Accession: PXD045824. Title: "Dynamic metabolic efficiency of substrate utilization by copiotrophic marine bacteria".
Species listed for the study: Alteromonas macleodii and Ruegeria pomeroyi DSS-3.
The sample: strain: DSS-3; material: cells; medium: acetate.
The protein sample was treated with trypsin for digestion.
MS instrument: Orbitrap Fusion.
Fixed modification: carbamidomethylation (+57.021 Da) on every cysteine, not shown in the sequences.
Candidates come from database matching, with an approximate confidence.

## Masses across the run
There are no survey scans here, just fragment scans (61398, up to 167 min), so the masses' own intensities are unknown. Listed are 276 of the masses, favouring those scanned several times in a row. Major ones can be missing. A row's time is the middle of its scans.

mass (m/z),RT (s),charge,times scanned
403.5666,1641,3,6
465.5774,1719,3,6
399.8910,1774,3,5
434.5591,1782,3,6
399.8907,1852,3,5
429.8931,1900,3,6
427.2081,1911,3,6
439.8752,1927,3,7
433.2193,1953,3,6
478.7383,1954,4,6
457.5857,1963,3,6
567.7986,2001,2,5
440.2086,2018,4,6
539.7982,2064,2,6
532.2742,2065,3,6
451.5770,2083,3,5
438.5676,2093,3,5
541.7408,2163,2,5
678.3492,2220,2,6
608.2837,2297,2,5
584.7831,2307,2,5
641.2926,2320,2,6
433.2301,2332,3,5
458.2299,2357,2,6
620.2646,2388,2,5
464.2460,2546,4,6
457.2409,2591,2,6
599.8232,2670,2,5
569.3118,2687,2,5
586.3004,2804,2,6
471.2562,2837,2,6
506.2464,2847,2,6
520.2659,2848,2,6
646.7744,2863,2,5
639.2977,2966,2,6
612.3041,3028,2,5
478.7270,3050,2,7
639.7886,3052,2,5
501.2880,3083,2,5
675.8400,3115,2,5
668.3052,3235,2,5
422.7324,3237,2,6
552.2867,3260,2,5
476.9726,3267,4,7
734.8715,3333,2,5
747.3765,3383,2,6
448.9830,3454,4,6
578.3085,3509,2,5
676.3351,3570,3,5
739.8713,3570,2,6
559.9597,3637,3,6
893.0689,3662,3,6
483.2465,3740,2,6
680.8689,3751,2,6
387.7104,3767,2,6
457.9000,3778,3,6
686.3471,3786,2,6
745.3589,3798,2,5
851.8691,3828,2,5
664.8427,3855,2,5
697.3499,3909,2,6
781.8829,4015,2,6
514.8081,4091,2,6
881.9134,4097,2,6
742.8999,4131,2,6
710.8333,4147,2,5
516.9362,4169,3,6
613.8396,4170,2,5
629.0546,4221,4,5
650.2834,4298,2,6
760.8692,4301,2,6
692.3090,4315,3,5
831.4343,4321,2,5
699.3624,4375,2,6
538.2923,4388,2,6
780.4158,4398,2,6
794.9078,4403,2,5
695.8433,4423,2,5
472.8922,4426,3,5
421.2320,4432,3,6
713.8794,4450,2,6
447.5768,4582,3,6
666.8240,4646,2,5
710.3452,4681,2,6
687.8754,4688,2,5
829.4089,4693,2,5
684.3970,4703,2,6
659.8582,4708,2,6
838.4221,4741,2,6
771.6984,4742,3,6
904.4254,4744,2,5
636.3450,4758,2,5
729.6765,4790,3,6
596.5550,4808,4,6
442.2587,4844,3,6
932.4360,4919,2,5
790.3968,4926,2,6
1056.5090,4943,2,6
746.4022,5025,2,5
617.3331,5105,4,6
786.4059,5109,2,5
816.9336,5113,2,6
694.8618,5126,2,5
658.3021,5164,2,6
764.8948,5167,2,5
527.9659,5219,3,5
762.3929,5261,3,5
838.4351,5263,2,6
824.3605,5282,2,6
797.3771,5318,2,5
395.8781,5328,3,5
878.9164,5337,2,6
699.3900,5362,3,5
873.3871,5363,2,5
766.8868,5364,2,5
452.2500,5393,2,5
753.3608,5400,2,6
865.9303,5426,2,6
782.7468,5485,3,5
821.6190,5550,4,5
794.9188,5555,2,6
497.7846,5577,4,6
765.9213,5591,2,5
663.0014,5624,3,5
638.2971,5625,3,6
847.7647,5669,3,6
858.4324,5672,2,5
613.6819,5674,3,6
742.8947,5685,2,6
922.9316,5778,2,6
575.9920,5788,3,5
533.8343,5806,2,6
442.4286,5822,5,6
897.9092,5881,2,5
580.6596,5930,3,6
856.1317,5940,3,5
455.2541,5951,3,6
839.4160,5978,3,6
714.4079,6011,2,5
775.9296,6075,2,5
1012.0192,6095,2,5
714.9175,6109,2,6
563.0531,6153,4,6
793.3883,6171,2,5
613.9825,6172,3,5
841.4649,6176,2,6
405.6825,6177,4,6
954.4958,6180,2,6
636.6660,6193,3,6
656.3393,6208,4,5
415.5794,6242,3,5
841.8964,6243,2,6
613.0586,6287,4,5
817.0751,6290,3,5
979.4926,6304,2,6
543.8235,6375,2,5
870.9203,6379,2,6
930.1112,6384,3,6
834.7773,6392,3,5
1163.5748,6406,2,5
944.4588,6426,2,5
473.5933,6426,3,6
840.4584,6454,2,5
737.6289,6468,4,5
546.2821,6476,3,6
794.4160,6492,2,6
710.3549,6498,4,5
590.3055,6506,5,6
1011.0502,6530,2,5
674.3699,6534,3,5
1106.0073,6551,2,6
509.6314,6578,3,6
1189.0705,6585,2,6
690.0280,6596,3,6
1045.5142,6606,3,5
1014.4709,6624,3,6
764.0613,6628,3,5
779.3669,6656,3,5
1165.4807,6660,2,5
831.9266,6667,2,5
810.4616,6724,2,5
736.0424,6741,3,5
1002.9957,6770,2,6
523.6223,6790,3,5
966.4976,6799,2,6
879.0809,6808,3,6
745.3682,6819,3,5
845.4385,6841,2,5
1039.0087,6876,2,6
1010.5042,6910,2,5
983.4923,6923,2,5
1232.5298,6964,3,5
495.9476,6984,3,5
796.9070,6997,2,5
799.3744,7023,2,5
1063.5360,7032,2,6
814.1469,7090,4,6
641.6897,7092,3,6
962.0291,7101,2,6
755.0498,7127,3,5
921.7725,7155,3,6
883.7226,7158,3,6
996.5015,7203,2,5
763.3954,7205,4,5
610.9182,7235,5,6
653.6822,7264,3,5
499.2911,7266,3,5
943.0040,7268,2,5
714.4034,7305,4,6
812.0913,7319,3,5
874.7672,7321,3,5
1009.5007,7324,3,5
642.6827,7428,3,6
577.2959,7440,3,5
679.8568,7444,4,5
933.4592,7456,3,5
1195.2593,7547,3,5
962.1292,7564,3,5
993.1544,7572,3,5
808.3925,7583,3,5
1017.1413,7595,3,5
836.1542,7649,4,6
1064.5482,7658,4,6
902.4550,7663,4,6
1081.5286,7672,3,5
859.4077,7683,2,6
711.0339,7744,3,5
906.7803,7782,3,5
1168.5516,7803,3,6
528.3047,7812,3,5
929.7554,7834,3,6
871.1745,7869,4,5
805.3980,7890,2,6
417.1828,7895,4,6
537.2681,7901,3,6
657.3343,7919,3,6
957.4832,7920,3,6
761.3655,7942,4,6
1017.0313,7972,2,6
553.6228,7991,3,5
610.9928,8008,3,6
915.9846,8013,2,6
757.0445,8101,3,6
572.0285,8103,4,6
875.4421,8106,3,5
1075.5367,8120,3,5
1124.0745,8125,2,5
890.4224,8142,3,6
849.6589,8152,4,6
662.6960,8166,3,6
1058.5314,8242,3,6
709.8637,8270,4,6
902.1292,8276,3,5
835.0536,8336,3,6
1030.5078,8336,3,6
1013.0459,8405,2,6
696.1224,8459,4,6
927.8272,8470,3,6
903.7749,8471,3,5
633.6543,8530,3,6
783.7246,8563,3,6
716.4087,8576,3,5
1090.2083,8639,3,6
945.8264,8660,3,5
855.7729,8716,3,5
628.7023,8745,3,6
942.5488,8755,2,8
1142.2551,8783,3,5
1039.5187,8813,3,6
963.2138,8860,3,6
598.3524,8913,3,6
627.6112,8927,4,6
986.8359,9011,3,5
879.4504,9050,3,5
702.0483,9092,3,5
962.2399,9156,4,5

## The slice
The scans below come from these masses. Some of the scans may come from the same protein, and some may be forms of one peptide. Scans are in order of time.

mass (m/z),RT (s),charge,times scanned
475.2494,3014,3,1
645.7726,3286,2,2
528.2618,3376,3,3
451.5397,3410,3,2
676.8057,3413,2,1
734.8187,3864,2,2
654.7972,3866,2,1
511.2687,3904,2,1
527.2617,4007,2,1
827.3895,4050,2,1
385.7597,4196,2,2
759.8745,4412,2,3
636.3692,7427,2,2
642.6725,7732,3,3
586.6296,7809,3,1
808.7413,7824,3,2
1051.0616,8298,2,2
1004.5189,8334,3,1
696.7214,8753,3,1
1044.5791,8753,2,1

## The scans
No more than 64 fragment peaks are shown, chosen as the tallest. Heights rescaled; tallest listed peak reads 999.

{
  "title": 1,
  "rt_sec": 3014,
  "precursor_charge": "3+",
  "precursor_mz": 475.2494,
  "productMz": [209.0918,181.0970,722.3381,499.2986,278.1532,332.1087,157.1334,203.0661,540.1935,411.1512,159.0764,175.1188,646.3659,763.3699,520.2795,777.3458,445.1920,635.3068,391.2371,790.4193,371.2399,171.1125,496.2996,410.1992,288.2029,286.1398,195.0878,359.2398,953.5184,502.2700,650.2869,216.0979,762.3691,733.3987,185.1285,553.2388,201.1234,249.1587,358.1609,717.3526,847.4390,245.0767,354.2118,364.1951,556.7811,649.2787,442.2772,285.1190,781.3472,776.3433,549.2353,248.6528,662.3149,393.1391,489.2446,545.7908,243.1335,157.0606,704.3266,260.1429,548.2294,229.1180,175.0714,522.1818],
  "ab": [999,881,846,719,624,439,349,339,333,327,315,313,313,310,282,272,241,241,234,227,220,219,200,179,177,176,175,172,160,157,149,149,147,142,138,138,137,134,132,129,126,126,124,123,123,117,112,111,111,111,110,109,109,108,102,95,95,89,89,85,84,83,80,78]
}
Best candidate: IYGHGETAVHALR
Assignment confidence: very likely
Protein: ABC transporter, ATP-binding protein (SPO1495, Q5LTB9)
Annotation: 175.1188: y1 | 248.6528: y4^2 | 249.1587: a2 | 288.2029: y2 | 359.2398: y3 | 364.1951: y10^3 | 496.2996: y4 | 545.7908: y10^2 | 953.5184: y9
Probably mixed in: EPSDELMK/2 at m/z 474.72, with 278.1532: y2 | 391.2371: y3 | 520.2795: y4 | 635.3068: y5 | 722.3381: y6

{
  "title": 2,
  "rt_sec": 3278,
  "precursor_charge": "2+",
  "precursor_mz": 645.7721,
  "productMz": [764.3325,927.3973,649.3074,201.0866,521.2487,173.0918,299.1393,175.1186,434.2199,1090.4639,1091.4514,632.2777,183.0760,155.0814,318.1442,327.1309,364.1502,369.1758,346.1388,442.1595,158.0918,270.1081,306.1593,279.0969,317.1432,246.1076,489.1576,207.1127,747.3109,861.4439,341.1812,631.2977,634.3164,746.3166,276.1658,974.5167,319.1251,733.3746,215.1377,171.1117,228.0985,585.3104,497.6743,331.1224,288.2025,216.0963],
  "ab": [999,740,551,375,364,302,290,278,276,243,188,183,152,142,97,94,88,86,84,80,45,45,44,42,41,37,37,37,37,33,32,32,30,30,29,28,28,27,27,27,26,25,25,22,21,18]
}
Best candidate: EAYYDQSGAMR
Assignment confidence: near certain
Protein: Glucose-6-phosphate 1-dehydrogenase (zwf-2, Q5LP19)
Annotation: 158.0918: y1-NH3 | 173.0918: a2 | 175.1186: y1 | 183.0760: b2-H2O | 201.0866: b2 | 216.0963: internal QS | 279.0969: internal YD | 299.1393: internal YY-CO | 306.1593: y2 | 327.1309: internal YY | 331.1224: internal DQS | 346.1388: b3-H2O | 364.1502: b3 | 434.2199: y4 | 442.1595: internal YYD | 521.2487: y5 | 631.2977: y6-H2O | 632.2777: y6-NH3 | 649.3074: y6 | 746.3166: y7-H2O | 747.3109: y7-NH3 | 764.3325: y7 | 927.3973: y8 | 1090.4639: y9

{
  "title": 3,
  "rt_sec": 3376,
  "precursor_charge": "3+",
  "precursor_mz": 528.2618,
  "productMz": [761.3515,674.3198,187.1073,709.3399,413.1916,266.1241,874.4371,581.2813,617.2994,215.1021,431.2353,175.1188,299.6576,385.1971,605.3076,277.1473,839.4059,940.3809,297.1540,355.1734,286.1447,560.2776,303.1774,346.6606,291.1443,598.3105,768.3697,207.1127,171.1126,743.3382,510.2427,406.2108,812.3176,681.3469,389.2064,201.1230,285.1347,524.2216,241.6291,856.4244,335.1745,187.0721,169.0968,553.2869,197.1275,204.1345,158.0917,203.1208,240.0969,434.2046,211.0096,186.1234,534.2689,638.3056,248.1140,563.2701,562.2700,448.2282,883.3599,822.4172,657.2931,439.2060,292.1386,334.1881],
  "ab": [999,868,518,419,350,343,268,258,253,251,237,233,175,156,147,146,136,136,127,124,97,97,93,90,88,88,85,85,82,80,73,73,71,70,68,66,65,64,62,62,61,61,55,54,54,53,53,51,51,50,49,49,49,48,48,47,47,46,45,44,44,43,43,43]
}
Best candidate: AGHFPAQLSGGEQQR
Assignment confidence: near certain
Protein: ABC transporter, ATP-binding protein (SPO1495, Q5LTB9)
Annotation: 158.0917: y1-NH3 | 169.0968: internal PA | 175.1188: y1 | 187.0721: internal GE | 201.1230: internal LS | 248.1140: b3-H2O | 266.1241: b3 | 285.1347: internal HF | 291.1443: b6^2 | 297.1540: internal PAQ | 303.1774: y2 | 346.6606: b7-NH3^2 | 355.1734: b7^2 | 385.1971: a4 | 413.1916: b4 | 431.2353: y3 | 439.2060: internal GHFP | 510.2427: b5 | 553.2869: a6 | 560.2776: y4 | 563.2701: b6-H2O | 581.2813: b6 | 617.2994: y5 | 657.2931: y6-NH3 | 674.3198: y6 | 681.3469: a7 | 709.3399: b7 | 743.3382: y7-H2O | 761.3515: y7 | 822.4172: b8 | 856.4244: y8-H2O | 874.4371: y8

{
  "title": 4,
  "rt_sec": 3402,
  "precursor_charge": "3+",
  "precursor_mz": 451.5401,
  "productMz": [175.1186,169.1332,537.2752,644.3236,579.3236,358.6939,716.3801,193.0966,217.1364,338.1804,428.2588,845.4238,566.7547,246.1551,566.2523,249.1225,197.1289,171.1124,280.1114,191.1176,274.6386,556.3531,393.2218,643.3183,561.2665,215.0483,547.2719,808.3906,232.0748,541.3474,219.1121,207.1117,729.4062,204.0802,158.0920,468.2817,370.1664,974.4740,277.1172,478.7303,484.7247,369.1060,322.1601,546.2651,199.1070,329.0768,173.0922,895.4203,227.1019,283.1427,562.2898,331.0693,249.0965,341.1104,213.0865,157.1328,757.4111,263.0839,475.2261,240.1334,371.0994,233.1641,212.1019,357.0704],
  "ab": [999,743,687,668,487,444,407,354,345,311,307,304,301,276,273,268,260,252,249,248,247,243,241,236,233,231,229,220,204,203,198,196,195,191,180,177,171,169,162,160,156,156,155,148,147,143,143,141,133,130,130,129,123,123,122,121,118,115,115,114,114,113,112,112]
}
Best candidate: ACFEEHQIYR
Assignment confidence: near certain
Protein: Glucose-6-phosphate 1-dehydrogenase (zwf-2, Q5LP19)
Annotation: 158.0920: y1-NH3 | 175.1186: y1 | 204.0802: a2 | 232.0748: b2 | 338.1804: y2 | 358.6939: y5^2 | 478.7303: y7-H2O^2 | 561.2665: y8^2 | 562.2898: y4-NH3 | 579.3236: y4 | 716.3801: y5 | 845.4238: y6 | 974.4740: y7

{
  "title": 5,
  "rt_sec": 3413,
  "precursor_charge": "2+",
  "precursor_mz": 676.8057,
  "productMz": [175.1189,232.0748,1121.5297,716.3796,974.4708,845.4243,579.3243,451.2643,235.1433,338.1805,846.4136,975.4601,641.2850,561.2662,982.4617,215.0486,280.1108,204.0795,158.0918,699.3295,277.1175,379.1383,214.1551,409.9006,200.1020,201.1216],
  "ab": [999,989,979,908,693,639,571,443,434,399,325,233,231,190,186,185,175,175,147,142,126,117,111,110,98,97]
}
The same neutral mass as scan 4, at another charge and at about the same time. The peaks in common include scan 4's b2, y1, y2, y4, y5, y6, y7 and y8^2.
Best candidate: ACFEEHQIYR
Assignment confidence: near certain
Protein: Glucose-6-phosphate 1-dehydrogenase (zwf-2, Q5LP19)
Annotation: 158.0918: y1-NH3 | 175.1189: y1 | 204.0795: a2 | 232.0748: b2 | 277.1175: internal FE | 338.1805: y2 | 379.1383: b3 | 451.2643: y3 | 561.2662: y8^2 | 579.3243: y4 | 641.2850: y9^2 | 716.3796: y5 | 845.4243: y6 | 974.4708: y7 | 1121.5297: y8

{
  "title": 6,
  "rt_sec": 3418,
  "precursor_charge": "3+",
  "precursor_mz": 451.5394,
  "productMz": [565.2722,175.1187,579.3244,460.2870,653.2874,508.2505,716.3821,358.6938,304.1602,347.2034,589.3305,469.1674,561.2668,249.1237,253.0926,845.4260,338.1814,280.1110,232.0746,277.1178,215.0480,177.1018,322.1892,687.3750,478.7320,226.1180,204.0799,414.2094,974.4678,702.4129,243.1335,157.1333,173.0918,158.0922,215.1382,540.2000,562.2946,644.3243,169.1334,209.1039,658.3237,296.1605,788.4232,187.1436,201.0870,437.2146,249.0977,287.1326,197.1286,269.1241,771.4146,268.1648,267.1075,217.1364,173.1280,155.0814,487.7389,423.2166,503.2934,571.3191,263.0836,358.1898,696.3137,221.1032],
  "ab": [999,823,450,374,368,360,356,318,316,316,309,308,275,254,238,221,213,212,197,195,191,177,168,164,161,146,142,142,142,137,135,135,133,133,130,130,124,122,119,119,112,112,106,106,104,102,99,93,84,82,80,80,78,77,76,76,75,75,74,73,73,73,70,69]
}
The same neutral mass as scan 5, in a different charge state and at about the same time. Shared peaks include scan 5's b2, y1, y2, y4, y5, y6, y7 and y8^2.
Best candidate: ACFEEHQIYR
Assignment confidence: near certain
Protein: Glucose-6-phosphate 1-dehydrogenase (zwf-2, Q5LP19)
Annotation: 158.0922: y1-NH3 | 175.1187: y1 | 204.0799: a2 | 232.0746: b2 | 338.1814: y2 | 358.6938: y5^2 | 414.2094: y6-H2O^2 | 423.2166: y6^2 | 478.7320: y7-H2O^2 | 487.7389: y7^2 | 561.2668: y8^2 | 562.2946: y4-NH3 | 579.3244: y4 | 716.3821: y5 | 845.4260: y6 | 974.4678: y7
Probably mixed in: LAHDTDMGGFER/3 at m/z 450.20, with 304.1602: y2 | 322.1892: b3 | 437.2146: b4 | 508.2505: y4 | 565.2722: y5 | 653.2874: b6 | 696.3137: y6

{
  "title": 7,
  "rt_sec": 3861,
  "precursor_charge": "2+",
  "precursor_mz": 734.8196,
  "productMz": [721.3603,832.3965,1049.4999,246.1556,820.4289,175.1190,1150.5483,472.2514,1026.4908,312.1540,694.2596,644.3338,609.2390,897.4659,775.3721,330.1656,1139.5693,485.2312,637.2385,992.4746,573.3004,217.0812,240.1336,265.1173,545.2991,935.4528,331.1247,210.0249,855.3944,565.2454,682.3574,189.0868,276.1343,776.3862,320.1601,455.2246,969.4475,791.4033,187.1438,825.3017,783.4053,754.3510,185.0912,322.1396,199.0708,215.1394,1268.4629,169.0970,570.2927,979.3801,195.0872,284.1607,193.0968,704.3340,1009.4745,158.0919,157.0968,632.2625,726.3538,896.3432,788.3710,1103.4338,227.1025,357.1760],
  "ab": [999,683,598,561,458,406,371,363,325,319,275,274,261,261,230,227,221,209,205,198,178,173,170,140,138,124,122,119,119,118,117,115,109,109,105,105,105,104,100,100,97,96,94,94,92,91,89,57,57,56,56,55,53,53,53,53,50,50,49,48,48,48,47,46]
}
Best candidate: [-17.0265]-QLDCHGMATPEAR
Assignment confidence: near certain
Protein: Glucose-6-phosphate 1-dehydrogenase (zwf-2, Q5LP19)
Annotation: 158.0919: y1-NH3 | 175.1190: y1 | 246.1556: y2 | 312.1540: a3 | 322.1396: b3-H2O | 455.2246: y4-NH3 | 472.2514: y4 | 485.2312: y9^2 | 565.2454: y10^2 | 573.3004: y5 | 637.2385: b5 | 644.3338: y6 | 694.2596: b6 | 775.3721: y7 | 825.3017: b7 | 832.3965: y8 | 896.3432: b8 | 969.4475: y9 | 979.3801: b9-H2O
Probably mixed in: VGYTGGDVPNATYR/2 at m/z 735.35, with 157.0968: b2 | 320.1601: b3 | 721.3603: y6 | 820.4289: y7 | 935.4528: y8 | 992.4746: y9 | 1049.4999: y10 | 1150.5483: y11

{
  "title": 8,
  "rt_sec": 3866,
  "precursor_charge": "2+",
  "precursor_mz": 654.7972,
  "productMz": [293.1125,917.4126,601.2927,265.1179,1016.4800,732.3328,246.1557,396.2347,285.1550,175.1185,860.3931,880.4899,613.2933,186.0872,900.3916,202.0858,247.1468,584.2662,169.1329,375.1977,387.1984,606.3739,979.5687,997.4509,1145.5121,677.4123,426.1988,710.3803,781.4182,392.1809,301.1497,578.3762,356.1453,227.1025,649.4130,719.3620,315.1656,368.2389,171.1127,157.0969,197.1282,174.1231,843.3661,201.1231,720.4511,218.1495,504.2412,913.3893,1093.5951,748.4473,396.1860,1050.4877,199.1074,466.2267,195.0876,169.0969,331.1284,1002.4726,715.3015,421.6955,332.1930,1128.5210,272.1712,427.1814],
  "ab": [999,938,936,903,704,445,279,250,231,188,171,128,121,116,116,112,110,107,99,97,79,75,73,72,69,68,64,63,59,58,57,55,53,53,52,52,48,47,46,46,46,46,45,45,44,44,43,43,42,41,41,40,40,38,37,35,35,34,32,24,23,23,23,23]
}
Best candidate: YEVGQMPEEAR
Assignment confidence: near certain
Protein: Glucose-6-phosphate 1-dehydrogenase (zwf-2, Q5LP19)
Annotation: 157.0969: internal VG | 175.1185: y1 | 186.0872: internal GQ | 199.1074: internal PE-CO | 227.1025: internal PE | 246.1557: y2 | 265.1179: a2 | 285.1550: internal VGQ | 293.1125: b2 | 301.1497: y5^2 | 356.1453: internal PEE | 375.1977: y3 | 392.1809: b3 | 421.6955: y7-H2O^2 | 427.1814: internal PEEA | 504.2412: y4 | 584.2662: y5-NH3 | 601.2927: y5 | 715.3015: y6-NH3 | 732.3328: y6 | 843.3661: y7-NH3 | 860.3931: y7 | 900.3916: y8-NH3 | 917.4126: y8 | 1016.4800: y9

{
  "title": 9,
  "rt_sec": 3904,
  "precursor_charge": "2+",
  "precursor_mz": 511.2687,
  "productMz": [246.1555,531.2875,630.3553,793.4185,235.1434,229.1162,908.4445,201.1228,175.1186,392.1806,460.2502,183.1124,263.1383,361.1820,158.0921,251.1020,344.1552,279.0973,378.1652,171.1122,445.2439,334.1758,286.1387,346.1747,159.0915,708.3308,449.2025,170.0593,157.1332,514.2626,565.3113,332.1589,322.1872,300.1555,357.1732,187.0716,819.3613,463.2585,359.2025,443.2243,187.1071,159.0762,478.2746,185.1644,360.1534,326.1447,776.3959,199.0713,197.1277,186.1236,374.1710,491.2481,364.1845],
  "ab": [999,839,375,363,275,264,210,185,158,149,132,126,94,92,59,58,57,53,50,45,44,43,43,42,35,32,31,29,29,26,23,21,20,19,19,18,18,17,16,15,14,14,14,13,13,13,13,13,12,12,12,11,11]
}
Best candidate: LDYVAVDAR
Assignment confidence: near certain
Protein: Glucose-6-phosphate 1-dehydrogenase (zwf-2, Q5LP19)
Annotation: 158.0921: y1-NH3 | 159.0762: internal DA-CO | 171.1122: internal VA | 175.1186: y1 | 187.0716: internal DA | 201.1228: a2 | 229.1162: b2 | 235.1434: internal YV-CO | 246.1555: y2 | 251.1020: internal DY-CO | 263.1383: internal YV | 279.0973: internal DY | 286.1387: internal AVD | 334.1758: internal YVA | 344.1552: y3-NH3 | 357.1732: internal AVDA | 361.1820: y3 | 364.1845: a3 | 374.1710: b3-H2O | 378.1652: internal DYV | 392.1806: b3 | 443.2243: y4-NH3 | 449.2025: internal DYVA | 460.2502: y4 | 491.2481: b4 | 514.2626: y5-NH3 | 531.2875: y5 | 630.3553: y6 | 793.4185: y7 | 908.4445: y8

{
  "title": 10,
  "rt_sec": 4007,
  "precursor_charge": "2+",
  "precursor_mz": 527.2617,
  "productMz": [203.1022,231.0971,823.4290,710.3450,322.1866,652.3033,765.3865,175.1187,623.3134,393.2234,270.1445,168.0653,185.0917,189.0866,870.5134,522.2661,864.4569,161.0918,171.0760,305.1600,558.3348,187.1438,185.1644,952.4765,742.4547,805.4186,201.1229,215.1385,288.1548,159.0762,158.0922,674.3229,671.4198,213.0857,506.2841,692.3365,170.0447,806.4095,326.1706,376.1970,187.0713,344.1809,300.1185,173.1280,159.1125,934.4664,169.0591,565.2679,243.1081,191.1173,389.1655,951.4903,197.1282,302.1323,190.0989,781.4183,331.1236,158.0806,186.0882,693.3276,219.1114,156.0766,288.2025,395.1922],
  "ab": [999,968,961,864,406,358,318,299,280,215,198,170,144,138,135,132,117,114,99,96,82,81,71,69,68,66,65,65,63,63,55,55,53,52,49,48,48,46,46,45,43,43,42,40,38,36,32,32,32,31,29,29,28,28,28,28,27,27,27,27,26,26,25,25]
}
Best candidate: TELSTEAFR
Assignment confidence: near certain
Protein: Glucose-6-phosphate 1-dehydrogenase (zwf-2, Q5LP19)
Annotation: 158.0922: y1-NH3 | 161.0918: internal ST-CO | 171.0760: internal ST-H2O | 173.1280: internal LS-CO | 175.1187: y1 | 189.0866: internal ST | 191.1173: internal AF-CO | 201.1229: internal LS | 203.1022: a2 | 213.0857: b2-H2O | 219.1114: internal AF | 231.0971: b2 | 302.1323: internal TEA | 305.1600: y2-NH3 | 322.1866: y2 | 326.1706: b3-H2O | 344.1809: b3 | 376.1970: y3-NH3 | 389.1655: internal STEA | 393.2234: y3 | 522.2661: y4 | 623.3134: y5 | 692.3365: y6-H2O | 710.3450: y6 | 805.4186: y7-H2O | 806.4095: y7-NH3 | 823.4290: y7 | 934.4664: y8-H2O | 952.4765: y8

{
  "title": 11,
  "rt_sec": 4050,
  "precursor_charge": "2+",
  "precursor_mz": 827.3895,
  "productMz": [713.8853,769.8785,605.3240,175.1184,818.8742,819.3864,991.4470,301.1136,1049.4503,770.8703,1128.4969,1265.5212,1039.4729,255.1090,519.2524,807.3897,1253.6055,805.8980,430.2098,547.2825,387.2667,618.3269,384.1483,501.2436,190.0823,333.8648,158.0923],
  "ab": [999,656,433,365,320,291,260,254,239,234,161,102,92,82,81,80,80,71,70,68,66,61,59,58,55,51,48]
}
Best candidate: DRELTTMSDSELTR
Assignment confidence: near certain
Protein: ABC transporter, ATP-binding protein (SPO1495, Q5LTB9)
Annotation: 158.0923: y1-NH3 | 175.1184: y1 | 255.1090: b2-NH3 | 384.1483: b3-NH3 | 605.3240: y5 | 769.8785: y13^2 | 807.3897: y7 | 818.8742: p-NH3^2 | 1039.4729: y9 | 1049.4503: b9 | 1253.6055: y11 | 1265.5212: b11

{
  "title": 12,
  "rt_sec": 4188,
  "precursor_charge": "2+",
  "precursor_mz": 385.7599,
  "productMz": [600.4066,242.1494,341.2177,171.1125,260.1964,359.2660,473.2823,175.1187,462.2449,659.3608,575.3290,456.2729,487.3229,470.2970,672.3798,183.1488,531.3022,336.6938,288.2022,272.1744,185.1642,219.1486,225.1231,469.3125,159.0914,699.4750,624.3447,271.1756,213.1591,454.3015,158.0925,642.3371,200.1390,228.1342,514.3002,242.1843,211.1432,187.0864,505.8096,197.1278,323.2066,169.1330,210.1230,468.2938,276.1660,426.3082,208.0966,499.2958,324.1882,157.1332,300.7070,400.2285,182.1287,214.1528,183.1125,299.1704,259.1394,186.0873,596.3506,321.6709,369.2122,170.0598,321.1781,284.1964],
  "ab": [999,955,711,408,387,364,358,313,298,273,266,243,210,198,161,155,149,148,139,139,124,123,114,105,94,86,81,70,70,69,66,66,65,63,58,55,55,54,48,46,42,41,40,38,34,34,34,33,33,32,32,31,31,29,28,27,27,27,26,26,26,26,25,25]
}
Best candidate: AVLQVLK
Assignment confidence: near certain
Protein: ABC transporter, ATP-binding protein (SPO1495, Q5LTB9)
Annotation: 171.1125: b2 | 242.1843: y2-H2O | 260.1964: y2 | 284.1964: b3 | 300.7070: y5^2 | 341.2177: internal VLQ | 359.2660: y3 | 454.3015: internal LQVL | 469.3125: y4-H2O | 470.2970: y4-NH3 | 487.3229: y4 | 600.4066: y5 | 699.4750: y6

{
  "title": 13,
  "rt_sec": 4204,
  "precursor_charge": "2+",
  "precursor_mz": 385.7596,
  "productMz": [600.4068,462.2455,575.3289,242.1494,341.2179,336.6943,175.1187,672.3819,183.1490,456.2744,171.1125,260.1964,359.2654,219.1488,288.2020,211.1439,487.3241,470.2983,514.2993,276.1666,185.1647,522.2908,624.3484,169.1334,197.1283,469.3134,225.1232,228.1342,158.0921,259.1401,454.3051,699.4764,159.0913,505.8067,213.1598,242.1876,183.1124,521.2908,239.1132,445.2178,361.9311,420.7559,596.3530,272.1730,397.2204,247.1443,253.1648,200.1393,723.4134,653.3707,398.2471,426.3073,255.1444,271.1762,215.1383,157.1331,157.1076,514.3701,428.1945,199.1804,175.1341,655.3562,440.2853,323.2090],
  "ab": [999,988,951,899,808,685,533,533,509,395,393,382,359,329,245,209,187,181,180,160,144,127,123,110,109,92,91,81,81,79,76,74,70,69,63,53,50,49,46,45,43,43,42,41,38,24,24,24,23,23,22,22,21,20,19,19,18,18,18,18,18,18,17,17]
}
The same precursor as scan 12 and at about the same time. Shared peaks include scan 12's b2, y2, y3, y4, y5 and y6.
Best candidate: AVLQVLK
Assignment confidence: near certain
Protein: ABC transporter, ATP-binding protein (SPO1495, Q5LTB9)
Annotation: 171.1125: b2 | 242.1876: y2-H2O | 260.1964: y2 | 341.2179: internal VLQ | 359.2654: y3 | 440.2853: internal VLQV | 454.3051: internal LQVL | 469.3134: y4-H2O | 470.2983: y4-NH3 | 487.3241: y4 | 600.4068: y5 | 699.4764: y6

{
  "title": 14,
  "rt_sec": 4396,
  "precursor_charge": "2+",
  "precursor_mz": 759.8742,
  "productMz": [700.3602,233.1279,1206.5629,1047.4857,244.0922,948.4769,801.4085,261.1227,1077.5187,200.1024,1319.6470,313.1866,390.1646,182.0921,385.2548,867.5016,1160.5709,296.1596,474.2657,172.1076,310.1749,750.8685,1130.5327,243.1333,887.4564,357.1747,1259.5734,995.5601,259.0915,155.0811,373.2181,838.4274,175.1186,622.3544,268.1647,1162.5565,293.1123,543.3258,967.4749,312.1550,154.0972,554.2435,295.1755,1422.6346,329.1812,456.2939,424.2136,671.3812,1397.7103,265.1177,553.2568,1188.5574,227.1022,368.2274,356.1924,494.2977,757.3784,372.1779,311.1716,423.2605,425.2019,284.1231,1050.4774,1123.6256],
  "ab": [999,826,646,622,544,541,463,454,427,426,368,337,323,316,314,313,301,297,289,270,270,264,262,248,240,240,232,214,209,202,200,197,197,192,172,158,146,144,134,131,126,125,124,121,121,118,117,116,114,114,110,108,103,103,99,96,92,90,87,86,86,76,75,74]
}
Best candidate: QAIEEFTPETPTR
Assignment confidence: near certain
Protein: Glucose-6-phosphate 1-dehydrogenase (zwf-2, Q5LP19)
Annotation: 172.1076: a2 | 175.1186: y1 | 182.0921: b2-H2O | 200.1024: b2 | 227.1022: internal PE | 243.1333: internal IE | 259.0915: internal EE | 295.1755: b3-H2O | 296.1596: b3-NH3 | 313.1866: b3 | 356.1924: y3-NH3 | 372.1779: internal IEE | 373.2181: y3 | 424.2136: b4-H2O | 425.2019: b4-NH3 | 474.2657: y4 | 553.2568: b5-H2O | 554.2435: b5-NH3 | 700.3602: y6 | 750.8685: p-H2O^2 | 801.4085: y7 | 948.4769: y8 | 1077.5187: y9 | 1188.5574: y10-H2O | 1206.5629: y10 | 1319.6470: y11
Probably mixed in: PYEYETDGAAIYK/2 at m/z 760.35, with 261.1227: b2 | 310.1749: y2 | 390.1646: b3 | 423.2605: y3 | 494.2977: y4 | 622.3544: y6 | 838.4274: y8 | 967.4749: y9 | 1130.5327: y10 | 1259.5734: y11 | 1422.6346: y12

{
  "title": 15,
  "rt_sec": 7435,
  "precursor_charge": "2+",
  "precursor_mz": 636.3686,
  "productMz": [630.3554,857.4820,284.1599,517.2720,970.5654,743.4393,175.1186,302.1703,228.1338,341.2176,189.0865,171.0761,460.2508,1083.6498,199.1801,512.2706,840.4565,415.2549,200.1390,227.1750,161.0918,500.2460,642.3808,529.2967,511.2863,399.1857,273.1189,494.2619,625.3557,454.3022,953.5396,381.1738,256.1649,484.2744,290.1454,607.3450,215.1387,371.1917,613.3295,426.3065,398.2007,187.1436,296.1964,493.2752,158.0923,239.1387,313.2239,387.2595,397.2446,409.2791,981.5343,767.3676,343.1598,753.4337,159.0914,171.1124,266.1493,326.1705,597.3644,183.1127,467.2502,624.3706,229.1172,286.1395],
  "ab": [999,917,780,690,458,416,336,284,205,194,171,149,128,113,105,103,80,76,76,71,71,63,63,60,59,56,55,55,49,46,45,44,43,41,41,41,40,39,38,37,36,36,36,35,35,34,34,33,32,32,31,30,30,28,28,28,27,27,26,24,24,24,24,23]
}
Best candidate: STLLNIIGGLDR
Assignment confidence: near certain
Protein: ABC transporter, ATP-binding protein (SPO1495, Q5LTB9)
Annotation: 158.0923: y1-NH3 | 161.0918: a2 | 171.0761: b2-H2O | 171.1124: internal IG | 175.1186: y1 | 187.1436: internal TL-CO | 189.0865: b2 | 199.1801: internal LL-CO | 200.1390: internal LN-CO | 215.1387: internal TL | 227.1750: internal LL | 228.1338: internal LN | 229.1172: internal LD | 273.1189: y2-NH3 | 284.1599: b3-H2O | 286.1395: internal GLD | 290.1454: y2 | 302.1703: b3 | 341.2176: internal LLN | 343.1598: internal GGLD | 387.2595: a4 | 397.2446: b4-H2O | 415.2549: b4 | 454.3022: internal LLNI | 460.2508: y4 | 500.2460: y5-NH3 | 511.2863: b5-H2O | 512.2706: b5-NH3 | 517.2720: y5 | 529.2967: b5 | 613.3295: y6-NH3 | 624.3706: b6-H2O | 625.3557: b6-NH3 | 630.3554: y6 | 642.3808: b6 | 743.4393: y7 | 840.4565: y8-NH3 | 857.4820: y8 | 953.5396: y9-NH3 | 970.5654: y9 | 1083.6498: y10

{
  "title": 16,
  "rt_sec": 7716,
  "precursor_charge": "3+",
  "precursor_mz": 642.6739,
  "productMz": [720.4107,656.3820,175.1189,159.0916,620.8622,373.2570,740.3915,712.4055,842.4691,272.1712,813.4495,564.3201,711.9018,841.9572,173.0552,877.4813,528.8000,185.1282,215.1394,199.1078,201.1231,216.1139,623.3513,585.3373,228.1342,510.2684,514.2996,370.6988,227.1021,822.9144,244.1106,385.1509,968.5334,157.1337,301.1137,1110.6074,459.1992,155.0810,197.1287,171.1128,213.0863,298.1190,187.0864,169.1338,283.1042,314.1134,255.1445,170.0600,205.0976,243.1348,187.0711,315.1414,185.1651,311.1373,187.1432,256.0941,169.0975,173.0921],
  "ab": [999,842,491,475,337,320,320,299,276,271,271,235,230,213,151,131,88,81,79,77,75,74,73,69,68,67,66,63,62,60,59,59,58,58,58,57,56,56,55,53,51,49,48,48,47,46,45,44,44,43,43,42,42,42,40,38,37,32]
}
Best candidate: GDAGWQALAAMLRPDVVR
Assignment confidence: near certain
Protein: Glucose-6-phosphate 1-dehydrogenase (zwf-2, Q5LP19)
Annotation: 157.1337: internal AL-CO | 159.0916: Imm-W | 173.0552: b2 | 175.1189: y1 | 185.1282: internal AL | 187.0711: internal DA | 213.0863: internal PD | 283.1042: b4-H2O | 301.1137: b4 | 373.2570: y3 | 528.8000: y9^2 | 564.3201: y10^2 | 585.3373: y5 | 620.8622: y11^2 | 656.3820: y12^2 | 711.9018: y13-NH3^2 | 712.4055: y13-NH3^2 isotope | 720.4107: y13^2 | 813.4495: y14^2 | 841.9572: y15^2 | 877.4813: y16^2 | 968.5334: y8-NH3 | 1110.6074: y10-NH3

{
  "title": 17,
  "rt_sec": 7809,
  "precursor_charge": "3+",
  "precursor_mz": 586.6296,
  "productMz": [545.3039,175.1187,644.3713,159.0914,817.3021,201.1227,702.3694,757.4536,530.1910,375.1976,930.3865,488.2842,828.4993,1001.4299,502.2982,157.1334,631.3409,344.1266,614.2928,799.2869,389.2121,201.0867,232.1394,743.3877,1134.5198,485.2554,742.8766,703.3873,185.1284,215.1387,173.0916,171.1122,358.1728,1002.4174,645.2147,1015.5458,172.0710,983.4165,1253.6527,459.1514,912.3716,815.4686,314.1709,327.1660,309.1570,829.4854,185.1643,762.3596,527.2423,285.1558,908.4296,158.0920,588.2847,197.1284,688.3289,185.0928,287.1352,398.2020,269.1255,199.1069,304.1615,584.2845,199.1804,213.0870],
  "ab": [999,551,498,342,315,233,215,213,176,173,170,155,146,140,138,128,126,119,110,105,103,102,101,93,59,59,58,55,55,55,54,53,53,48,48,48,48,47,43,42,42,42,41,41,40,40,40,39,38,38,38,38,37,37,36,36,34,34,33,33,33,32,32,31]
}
Best candidate: DPMDADTALALVGLAER
Assignment confidence: near certain
Protein: ABC transporter, ATP-binding protein (SPO1495, Q5LTB9)
Annotation: 157.1334: internal AL-CO | 158.0920: y1-NH3 | 171.1122: internal GL | 173.0916: internal TA | 175.1187: y1 | 185.0928: a2 | 185.1284: internal AL | 201.0867: internal AE | 213.0870: b2 | 287.1352: y2-NH3 | 304.1615: y2 | 314.1709: internal LAE | 344.1266: b3 | 358.1728: y3-NH3 | 375.1976: y3 | 459.1514: b4 | 488.2842: y4 | 530.1910: b5 | 545.3039: y5 | 644.3713: y6 | 645.2147: b6 | 757.4536: y7 | 799.2869: b8-H2O | 817.3021: b8 | 828.4993: y8 | 912.3716: b9-H2O | 930.3865: b9 | 983.4165: b10-H2O | 1001.4299: b10

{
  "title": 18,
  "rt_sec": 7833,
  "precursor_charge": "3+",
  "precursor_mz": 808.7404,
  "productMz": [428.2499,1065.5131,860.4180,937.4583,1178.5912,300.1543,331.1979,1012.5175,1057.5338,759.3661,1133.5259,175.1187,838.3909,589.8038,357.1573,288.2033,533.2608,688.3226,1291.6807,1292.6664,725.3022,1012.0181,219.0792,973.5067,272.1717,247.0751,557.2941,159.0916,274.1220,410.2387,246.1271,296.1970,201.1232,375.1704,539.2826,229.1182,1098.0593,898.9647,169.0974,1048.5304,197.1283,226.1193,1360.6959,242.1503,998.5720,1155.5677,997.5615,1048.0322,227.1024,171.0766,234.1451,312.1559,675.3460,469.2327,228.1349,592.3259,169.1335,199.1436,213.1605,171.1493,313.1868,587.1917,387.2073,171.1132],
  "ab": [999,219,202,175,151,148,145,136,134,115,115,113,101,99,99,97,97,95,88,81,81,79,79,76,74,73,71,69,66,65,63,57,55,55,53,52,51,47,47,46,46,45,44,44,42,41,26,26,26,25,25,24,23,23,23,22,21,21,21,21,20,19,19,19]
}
Best candidate: DMVQNHLVQLLCLTAMEPPSK
Assignment confidence: near certain
Protein: Glucose-6-phosphate 1-dehydrogenase (zwf-2, Q5LP19)
Annotation: 213.1605: internal LV | 219.0792: a2 | 227.1024: internal EP | 228.1349: internal VQ | 234.1451: y2 | 242.1503: internal QL | 246.1271: internal LC-CO | 247.0751: b2 | 274.1220: internal LC | 313.1868: y3-H2O | 331.1979: y3 | 357.1573: internal CLT-H2O | 375.1704: internal CLT | 387.2073: internal LLC | 410.2387: y4-H2O | 428.2499: y4 | 469.2327: b8^2 | 533.2608: b9^2 | 539.2826: y5-H2O | 557.2941: y5 | 589.8038: b10^2 | 725.3022: b6 | 759.3661: y7 | 838.3909: b7 | 860.4180: y8 | 937.4583: b8 | 973.5067: y9 | 1065.5131: b9 | 1133.5259: y10 | 1178.5912: b10 | 1291.6807: b11

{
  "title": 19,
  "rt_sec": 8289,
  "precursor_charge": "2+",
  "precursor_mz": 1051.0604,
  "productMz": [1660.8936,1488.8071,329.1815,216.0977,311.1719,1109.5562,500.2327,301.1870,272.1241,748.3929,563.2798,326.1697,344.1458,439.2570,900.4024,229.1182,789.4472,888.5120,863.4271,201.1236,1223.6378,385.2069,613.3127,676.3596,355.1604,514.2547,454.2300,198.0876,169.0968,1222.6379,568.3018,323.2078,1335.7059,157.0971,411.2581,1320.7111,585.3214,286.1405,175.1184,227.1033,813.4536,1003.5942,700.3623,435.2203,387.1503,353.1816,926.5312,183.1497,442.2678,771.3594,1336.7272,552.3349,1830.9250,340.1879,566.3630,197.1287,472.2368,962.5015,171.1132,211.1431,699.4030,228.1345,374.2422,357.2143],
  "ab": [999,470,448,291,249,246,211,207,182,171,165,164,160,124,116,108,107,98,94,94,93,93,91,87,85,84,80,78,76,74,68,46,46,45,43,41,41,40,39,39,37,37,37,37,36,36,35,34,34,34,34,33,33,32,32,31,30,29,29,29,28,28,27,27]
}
Best candidate: GVDLDIPAGEFVVLLGASGSGK
Assignment confidence: near certain
Protein: ABC transporter, ATP-binding protein (SPO1495, Q5LTB9)
Annotation: 157.0971: b2 | 198.0876: internal GAS-H2O | 216.0977: internal GAS | 272.1241: b3 | 326.1697: internal DIP | 329.1815: internal LGAS | 344.1458: internal DLD | 355.1604: internal PAGE | 357.2143: a4 | 385.2069: b4 | 435.2203: y5 | 439.2570: internal LDIP | 472.2368: a5 | 500.2327: b5 | 563.2798: y7 | 585.3214: a6 | 613.3127: b6 | 676.3596: y8 | 789.4472: y9 | 888.5120: y10 | 1320.7111: y14 | 1488.8071: y16

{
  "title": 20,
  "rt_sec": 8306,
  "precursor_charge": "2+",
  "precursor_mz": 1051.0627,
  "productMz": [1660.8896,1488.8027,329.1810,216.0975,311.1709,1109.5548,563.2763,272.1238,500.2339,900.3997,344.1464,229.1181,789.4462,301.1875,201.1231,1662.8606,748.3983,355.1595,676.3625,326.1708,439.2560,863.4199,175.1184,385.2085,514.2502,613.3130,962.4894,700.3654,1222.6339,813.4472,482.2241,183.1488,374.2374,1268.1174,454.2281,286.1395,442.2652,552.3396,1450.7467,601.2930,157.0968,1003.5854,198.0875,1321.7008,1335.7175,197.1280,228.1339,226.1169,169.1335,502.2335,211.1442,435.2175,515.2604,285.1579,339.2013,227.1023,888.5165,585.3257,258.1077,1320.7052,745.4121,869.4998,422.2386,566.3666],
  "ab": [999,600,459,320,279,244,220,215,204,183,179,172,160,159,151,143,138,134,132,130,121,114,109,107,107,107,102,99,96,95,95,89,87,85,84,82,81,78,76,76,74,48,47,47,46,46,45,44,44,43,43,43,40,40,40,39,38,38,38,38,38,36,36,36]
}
Same precursor as scan 19 and at about the same time. The peaks in common include that scan's b6, y5, y7, y8, y9, y10, y14 and y16.
Best candidate: GVDLDIPAGEFVVLLGASGSGK
Assignment confidence: near certain
Protein: ABC transporter, ATP-binding protein (SPO1495, Q5LTB9)
Annotation: 157.0968: b2 | 198.0875: internal GAS-H2O | 216.0975: internal GAS | 226.1169: internal PAG | 258.1077: internal AGE | 272.1238: b3 | 326.1708: internal DIP | 329.1810: internal LGAS | 339.2013: internal IPAG | 344.1464: internal DLD | 355.1595: internal PAGE | 385.2085: b4 | 435.2175: y5 | 439.2560: internal LDIP | 482.2241: b5-H2O | 500.2339: b5 | 563.2763: y7 | 585.3257: a6 | 601.2930: internal PAGEFV | 613.3130: b6 | 676.3625: y8 | 789.4462: y9 | 888.5165: y10 | 1320.7052: y14 | 1321.7008: y14 isotope | 1488.8027: y16

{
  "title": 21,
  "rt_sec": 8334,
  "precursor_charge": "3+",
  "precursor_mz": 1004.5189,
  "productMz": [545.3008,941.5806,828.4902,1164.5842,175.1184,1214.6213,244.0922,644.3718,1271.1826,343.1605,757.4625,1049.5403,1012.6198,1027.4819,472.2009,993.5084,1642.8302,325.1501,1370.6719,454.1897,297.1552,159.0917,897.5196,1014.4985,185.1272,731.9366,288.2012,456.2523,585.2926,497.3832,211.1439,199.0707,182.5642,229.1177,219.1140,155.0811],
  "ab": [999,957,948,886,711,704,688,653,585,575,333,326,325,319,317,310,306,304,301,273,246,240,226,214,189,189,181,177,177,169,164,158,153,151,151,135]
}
Compared with scan 17, this peptide measures about 1253.67 Da heavier. Recurring here: that scan's y1, y5, y6, y7 and y8.
Best candidate: ENVELVTEIARDPMDADTALALVGLAER
Assignment confidence: near certain
Protein: ABC transporter, ATP-binding protein (SPO1495, Q5LTB9)
Annotation: 175.1184: y1 | 185.1272: internal IA | 229.1177: internal VE | 244.0922: b2 | 325.1501: b3-H2O | 343.1605: b3 | 454.1897: b4-H2O | 456.2523: internal IARD | 472.2009: b4 | 545.3008: y5 | 585.2926: b5 | 644.3718: y6 | 757.4625: y7 | 828.4902: y8 | 941.5806: y9 | 1012.6198: y10 | 1027.4819: b19-NH3^2 | 1049.5403: y20^2 | 1164.5842: y22^2 | 1642.8302: y16

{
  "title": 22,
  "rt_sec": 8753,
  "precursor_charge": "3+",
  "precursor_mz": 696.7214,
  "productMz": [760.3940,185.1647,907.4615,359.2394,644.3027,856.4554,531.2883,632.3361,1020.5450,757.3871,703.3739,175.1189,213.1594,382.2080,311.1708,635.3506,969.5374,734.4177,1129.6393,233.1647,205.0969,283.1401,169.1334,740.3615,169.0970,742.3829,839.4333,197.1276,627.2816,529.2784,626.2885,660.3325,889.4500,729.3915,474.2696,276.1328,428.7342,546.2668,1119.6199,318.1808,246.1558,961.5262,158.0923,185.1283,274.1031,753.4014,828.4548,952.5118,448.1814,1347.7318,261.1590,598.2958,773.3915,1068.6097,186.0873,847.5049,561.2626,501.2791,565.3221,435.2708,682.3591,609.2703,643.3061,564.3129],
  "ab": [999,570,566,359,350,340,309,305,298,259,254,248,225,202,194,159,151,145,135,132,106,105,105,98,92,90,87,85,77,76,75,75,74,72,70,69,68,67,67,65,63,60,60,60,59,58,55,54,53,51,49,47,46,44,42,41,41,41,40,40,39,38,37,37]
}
Best candidate: VIPVNAFDLVLFGATGDLAR
Assignment confidence: near certain
Protein: Glucose-6-phosphate 1-dehydrogenase (zwf-2, Q5LP19)
Annotation: 158.0923: y1-NH3 | 169.1334: internal PV-CO | 175.1189: y1 | 185.1283: internal LA | 185.1647: a2 | 186.0873: internal NA | 197.1276: internal PV | 205.0969: internal FG | 213.1594: b2 | 233.1647: internal LF-CO | 246.1558: y2 | 261.1590: internal LF | 274.1031: internal TGD | 276.1328: internal FGA | 311.1708: internal PVN | 318.1808: internal LFG | 359.2394: y3 | 382.2080: internal PVNA | 448.1814: internal NAFD | 474.2696: y4 | 529.2784: internal PVNAF | 531.2883: y5 | 632.3361: y6 | 644.3027: internal PVNAFD | 703.3739: y7 | 742.3829: y8-H2O | 760.3940: y8 | 828.4548: a8 | 839.4333: b8-NH3 | 856.4554: b8 | 889.4500: y9-H2O | 907.4615: y9 | 952.5118: b9-NH3 | 969.5374: b9 | 1020.5450: y10 | 1068.6097: b10 | 1119.6199: y11 | 1347.7318: y13

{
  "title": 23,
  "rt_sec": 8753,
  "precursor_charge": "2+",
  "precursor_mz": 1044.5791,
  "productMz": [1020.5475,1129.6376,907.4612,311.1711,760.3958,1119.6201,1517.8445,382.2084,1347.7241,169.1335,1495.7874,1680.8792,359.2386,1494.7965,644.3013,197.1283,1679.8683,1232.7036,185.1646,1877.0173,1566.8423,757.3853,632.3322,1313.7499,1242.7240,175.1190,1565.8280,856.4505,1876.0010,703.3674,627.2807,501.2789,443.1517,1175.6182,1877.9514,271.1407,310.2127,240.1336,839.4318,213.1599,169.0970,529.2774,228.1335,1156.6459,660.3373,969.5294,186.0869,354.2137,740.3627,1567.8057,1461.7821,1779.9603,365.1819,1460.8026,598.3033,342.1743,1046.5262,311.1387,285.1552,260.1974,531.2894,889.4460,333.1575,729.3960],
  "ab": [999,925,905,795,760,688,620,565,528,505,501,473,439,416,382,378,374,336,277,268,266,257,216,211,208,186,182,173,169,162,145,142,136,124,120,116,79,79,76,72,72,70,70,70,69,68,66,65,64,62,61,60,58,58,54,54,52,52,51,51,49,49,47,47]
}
The same neutral mass as scan 22, at another charge and at about the same time. Recurring here: that scan's y5, y6, y7, y8, y9, y10, y11 and y13.
Best candidate: VIPVNAFDLVLFGATGDLAR
Assignment confidence: near certain
Protein: Glucose-6-phosphate 1-dehydrogenase (zwf-2, Q5LP19)
Annotation: 169.1335: internal PV-CO | 175.1190: y1 | 185.1646: a2 | 186.0869: internal NA | 197.1283: internal PV | 213.1599: b2 | 285.1552: internal VNA | 310.2127: b3 | 311.1711: internal PVN | 333.1575: internal NAF | 359.2386: y3 | 382.2084: internal PVNA | 529.2774: internal PVNAF | 531.2894: y5 | 632.3322: y6 | 644.3013: internal PVNAFD | 703.3674: y7 | 760.3958: y8 | 839.4318: b8-NH3 | 856.4505: b8 | 889.4460: y9-H2O | 907.4612: y9 | 969.5294: b9 | 1020.5475: y10 | 1119.6201: y11 | 1232.7036: y12 | 1347.7241: y13 | 1494.7965: y14 | 1495.7874: y14 isotope | 1565.8280: y15 | 1566.8423: y15 isotope | 1679.8683: y16 | 1680.8792: y16 isotope | 1876.0010: y18 | 1877.0173: y18 isotope

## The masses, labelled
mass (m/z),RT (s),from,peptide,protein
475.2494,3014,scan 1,IYGHGETAVHALR,"ABC transporter, ATP-binding protein (Q5LTB9)"
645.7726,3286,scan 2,EAYYDQSGAMR,zwf-2
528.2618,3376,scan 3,AGHFPAQLSGGEQQR,"ABC transporter, ATP-binding protein (Q5LTB9)"
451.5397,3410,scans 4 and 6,ACFEEHQIYR,zwf-2
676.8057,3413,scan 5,ACFEEHQIYR,zwf-2
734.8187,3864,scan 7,[-17.0265]-QLDCHGMATPEAR,zwf-2
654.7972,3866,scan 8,YEVGQMPEEAR,zwf-2
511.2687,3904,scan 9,LDYVAVDAR,zwf-2
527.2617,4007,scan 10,TELSTEAFR,zwf-2
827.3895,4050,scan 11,DRELTTMSDSELTR,"ABC transporter, ATP-binding protein (Q5LTB9)"
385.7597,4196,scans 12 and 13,AVLQVLK,"ABC transporter, ATP-binding protein (Q5LTB9)"
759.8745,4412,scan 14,QAIEEFTPETPTR,zwf-2
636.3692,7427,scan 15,STLLNIIGGLDR,"ABC transporter, ATP-binding protein (Q5LTB9)"
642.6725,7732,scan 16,GDAGWQALAAMLRPDVVR,zwf-2
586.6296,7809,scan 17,DPMDADTALALVGLAER,"ABC transporter, ATP-binding protein (Q5LTB9)"
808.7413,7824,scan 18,DMVQNHLVQLLCLTAMEPPSK,zwf-2
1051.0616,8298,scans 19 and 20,GVDLDIPAGEFVVLLGASGSGK,"ABC transporter, ATP-binding protein (Q5LTB9)"
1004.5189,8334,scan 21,ENVELVTEIARDPMDADTALALVGLAER,"ABC transporter, ATP-binding protein (Q5LTB9)"
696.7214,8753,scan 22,VIPVNAFDLVLFGATGDLAR,zwf-2
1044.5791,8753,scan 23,VIPVNAFDLVLFGATGDLAR,zwf-2

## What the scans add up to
- Scans 1, 3, 11, 12, 13, 15, 17, 19, 20 and 21: 8 peptides of ABC transporter, ATP-binding protein (SPO1495, Q5LTB9). These scans cover residues 14-60, 70-83, 106-148 and 178-184 of its 235 residues.
- Scans 2, 4, 5, 6, 7, 8, 9, 10, 14, 16, 18, 22 and 23: 10 peptides of Glucose-6-phosphate 1-dehydrogenase (zwf-2, Q5LP19). These scans cover residues 5-24, 35-45, 52-60, 65-77, 88-114, 131-143, 166-175 and 224-255 of its 483 residues.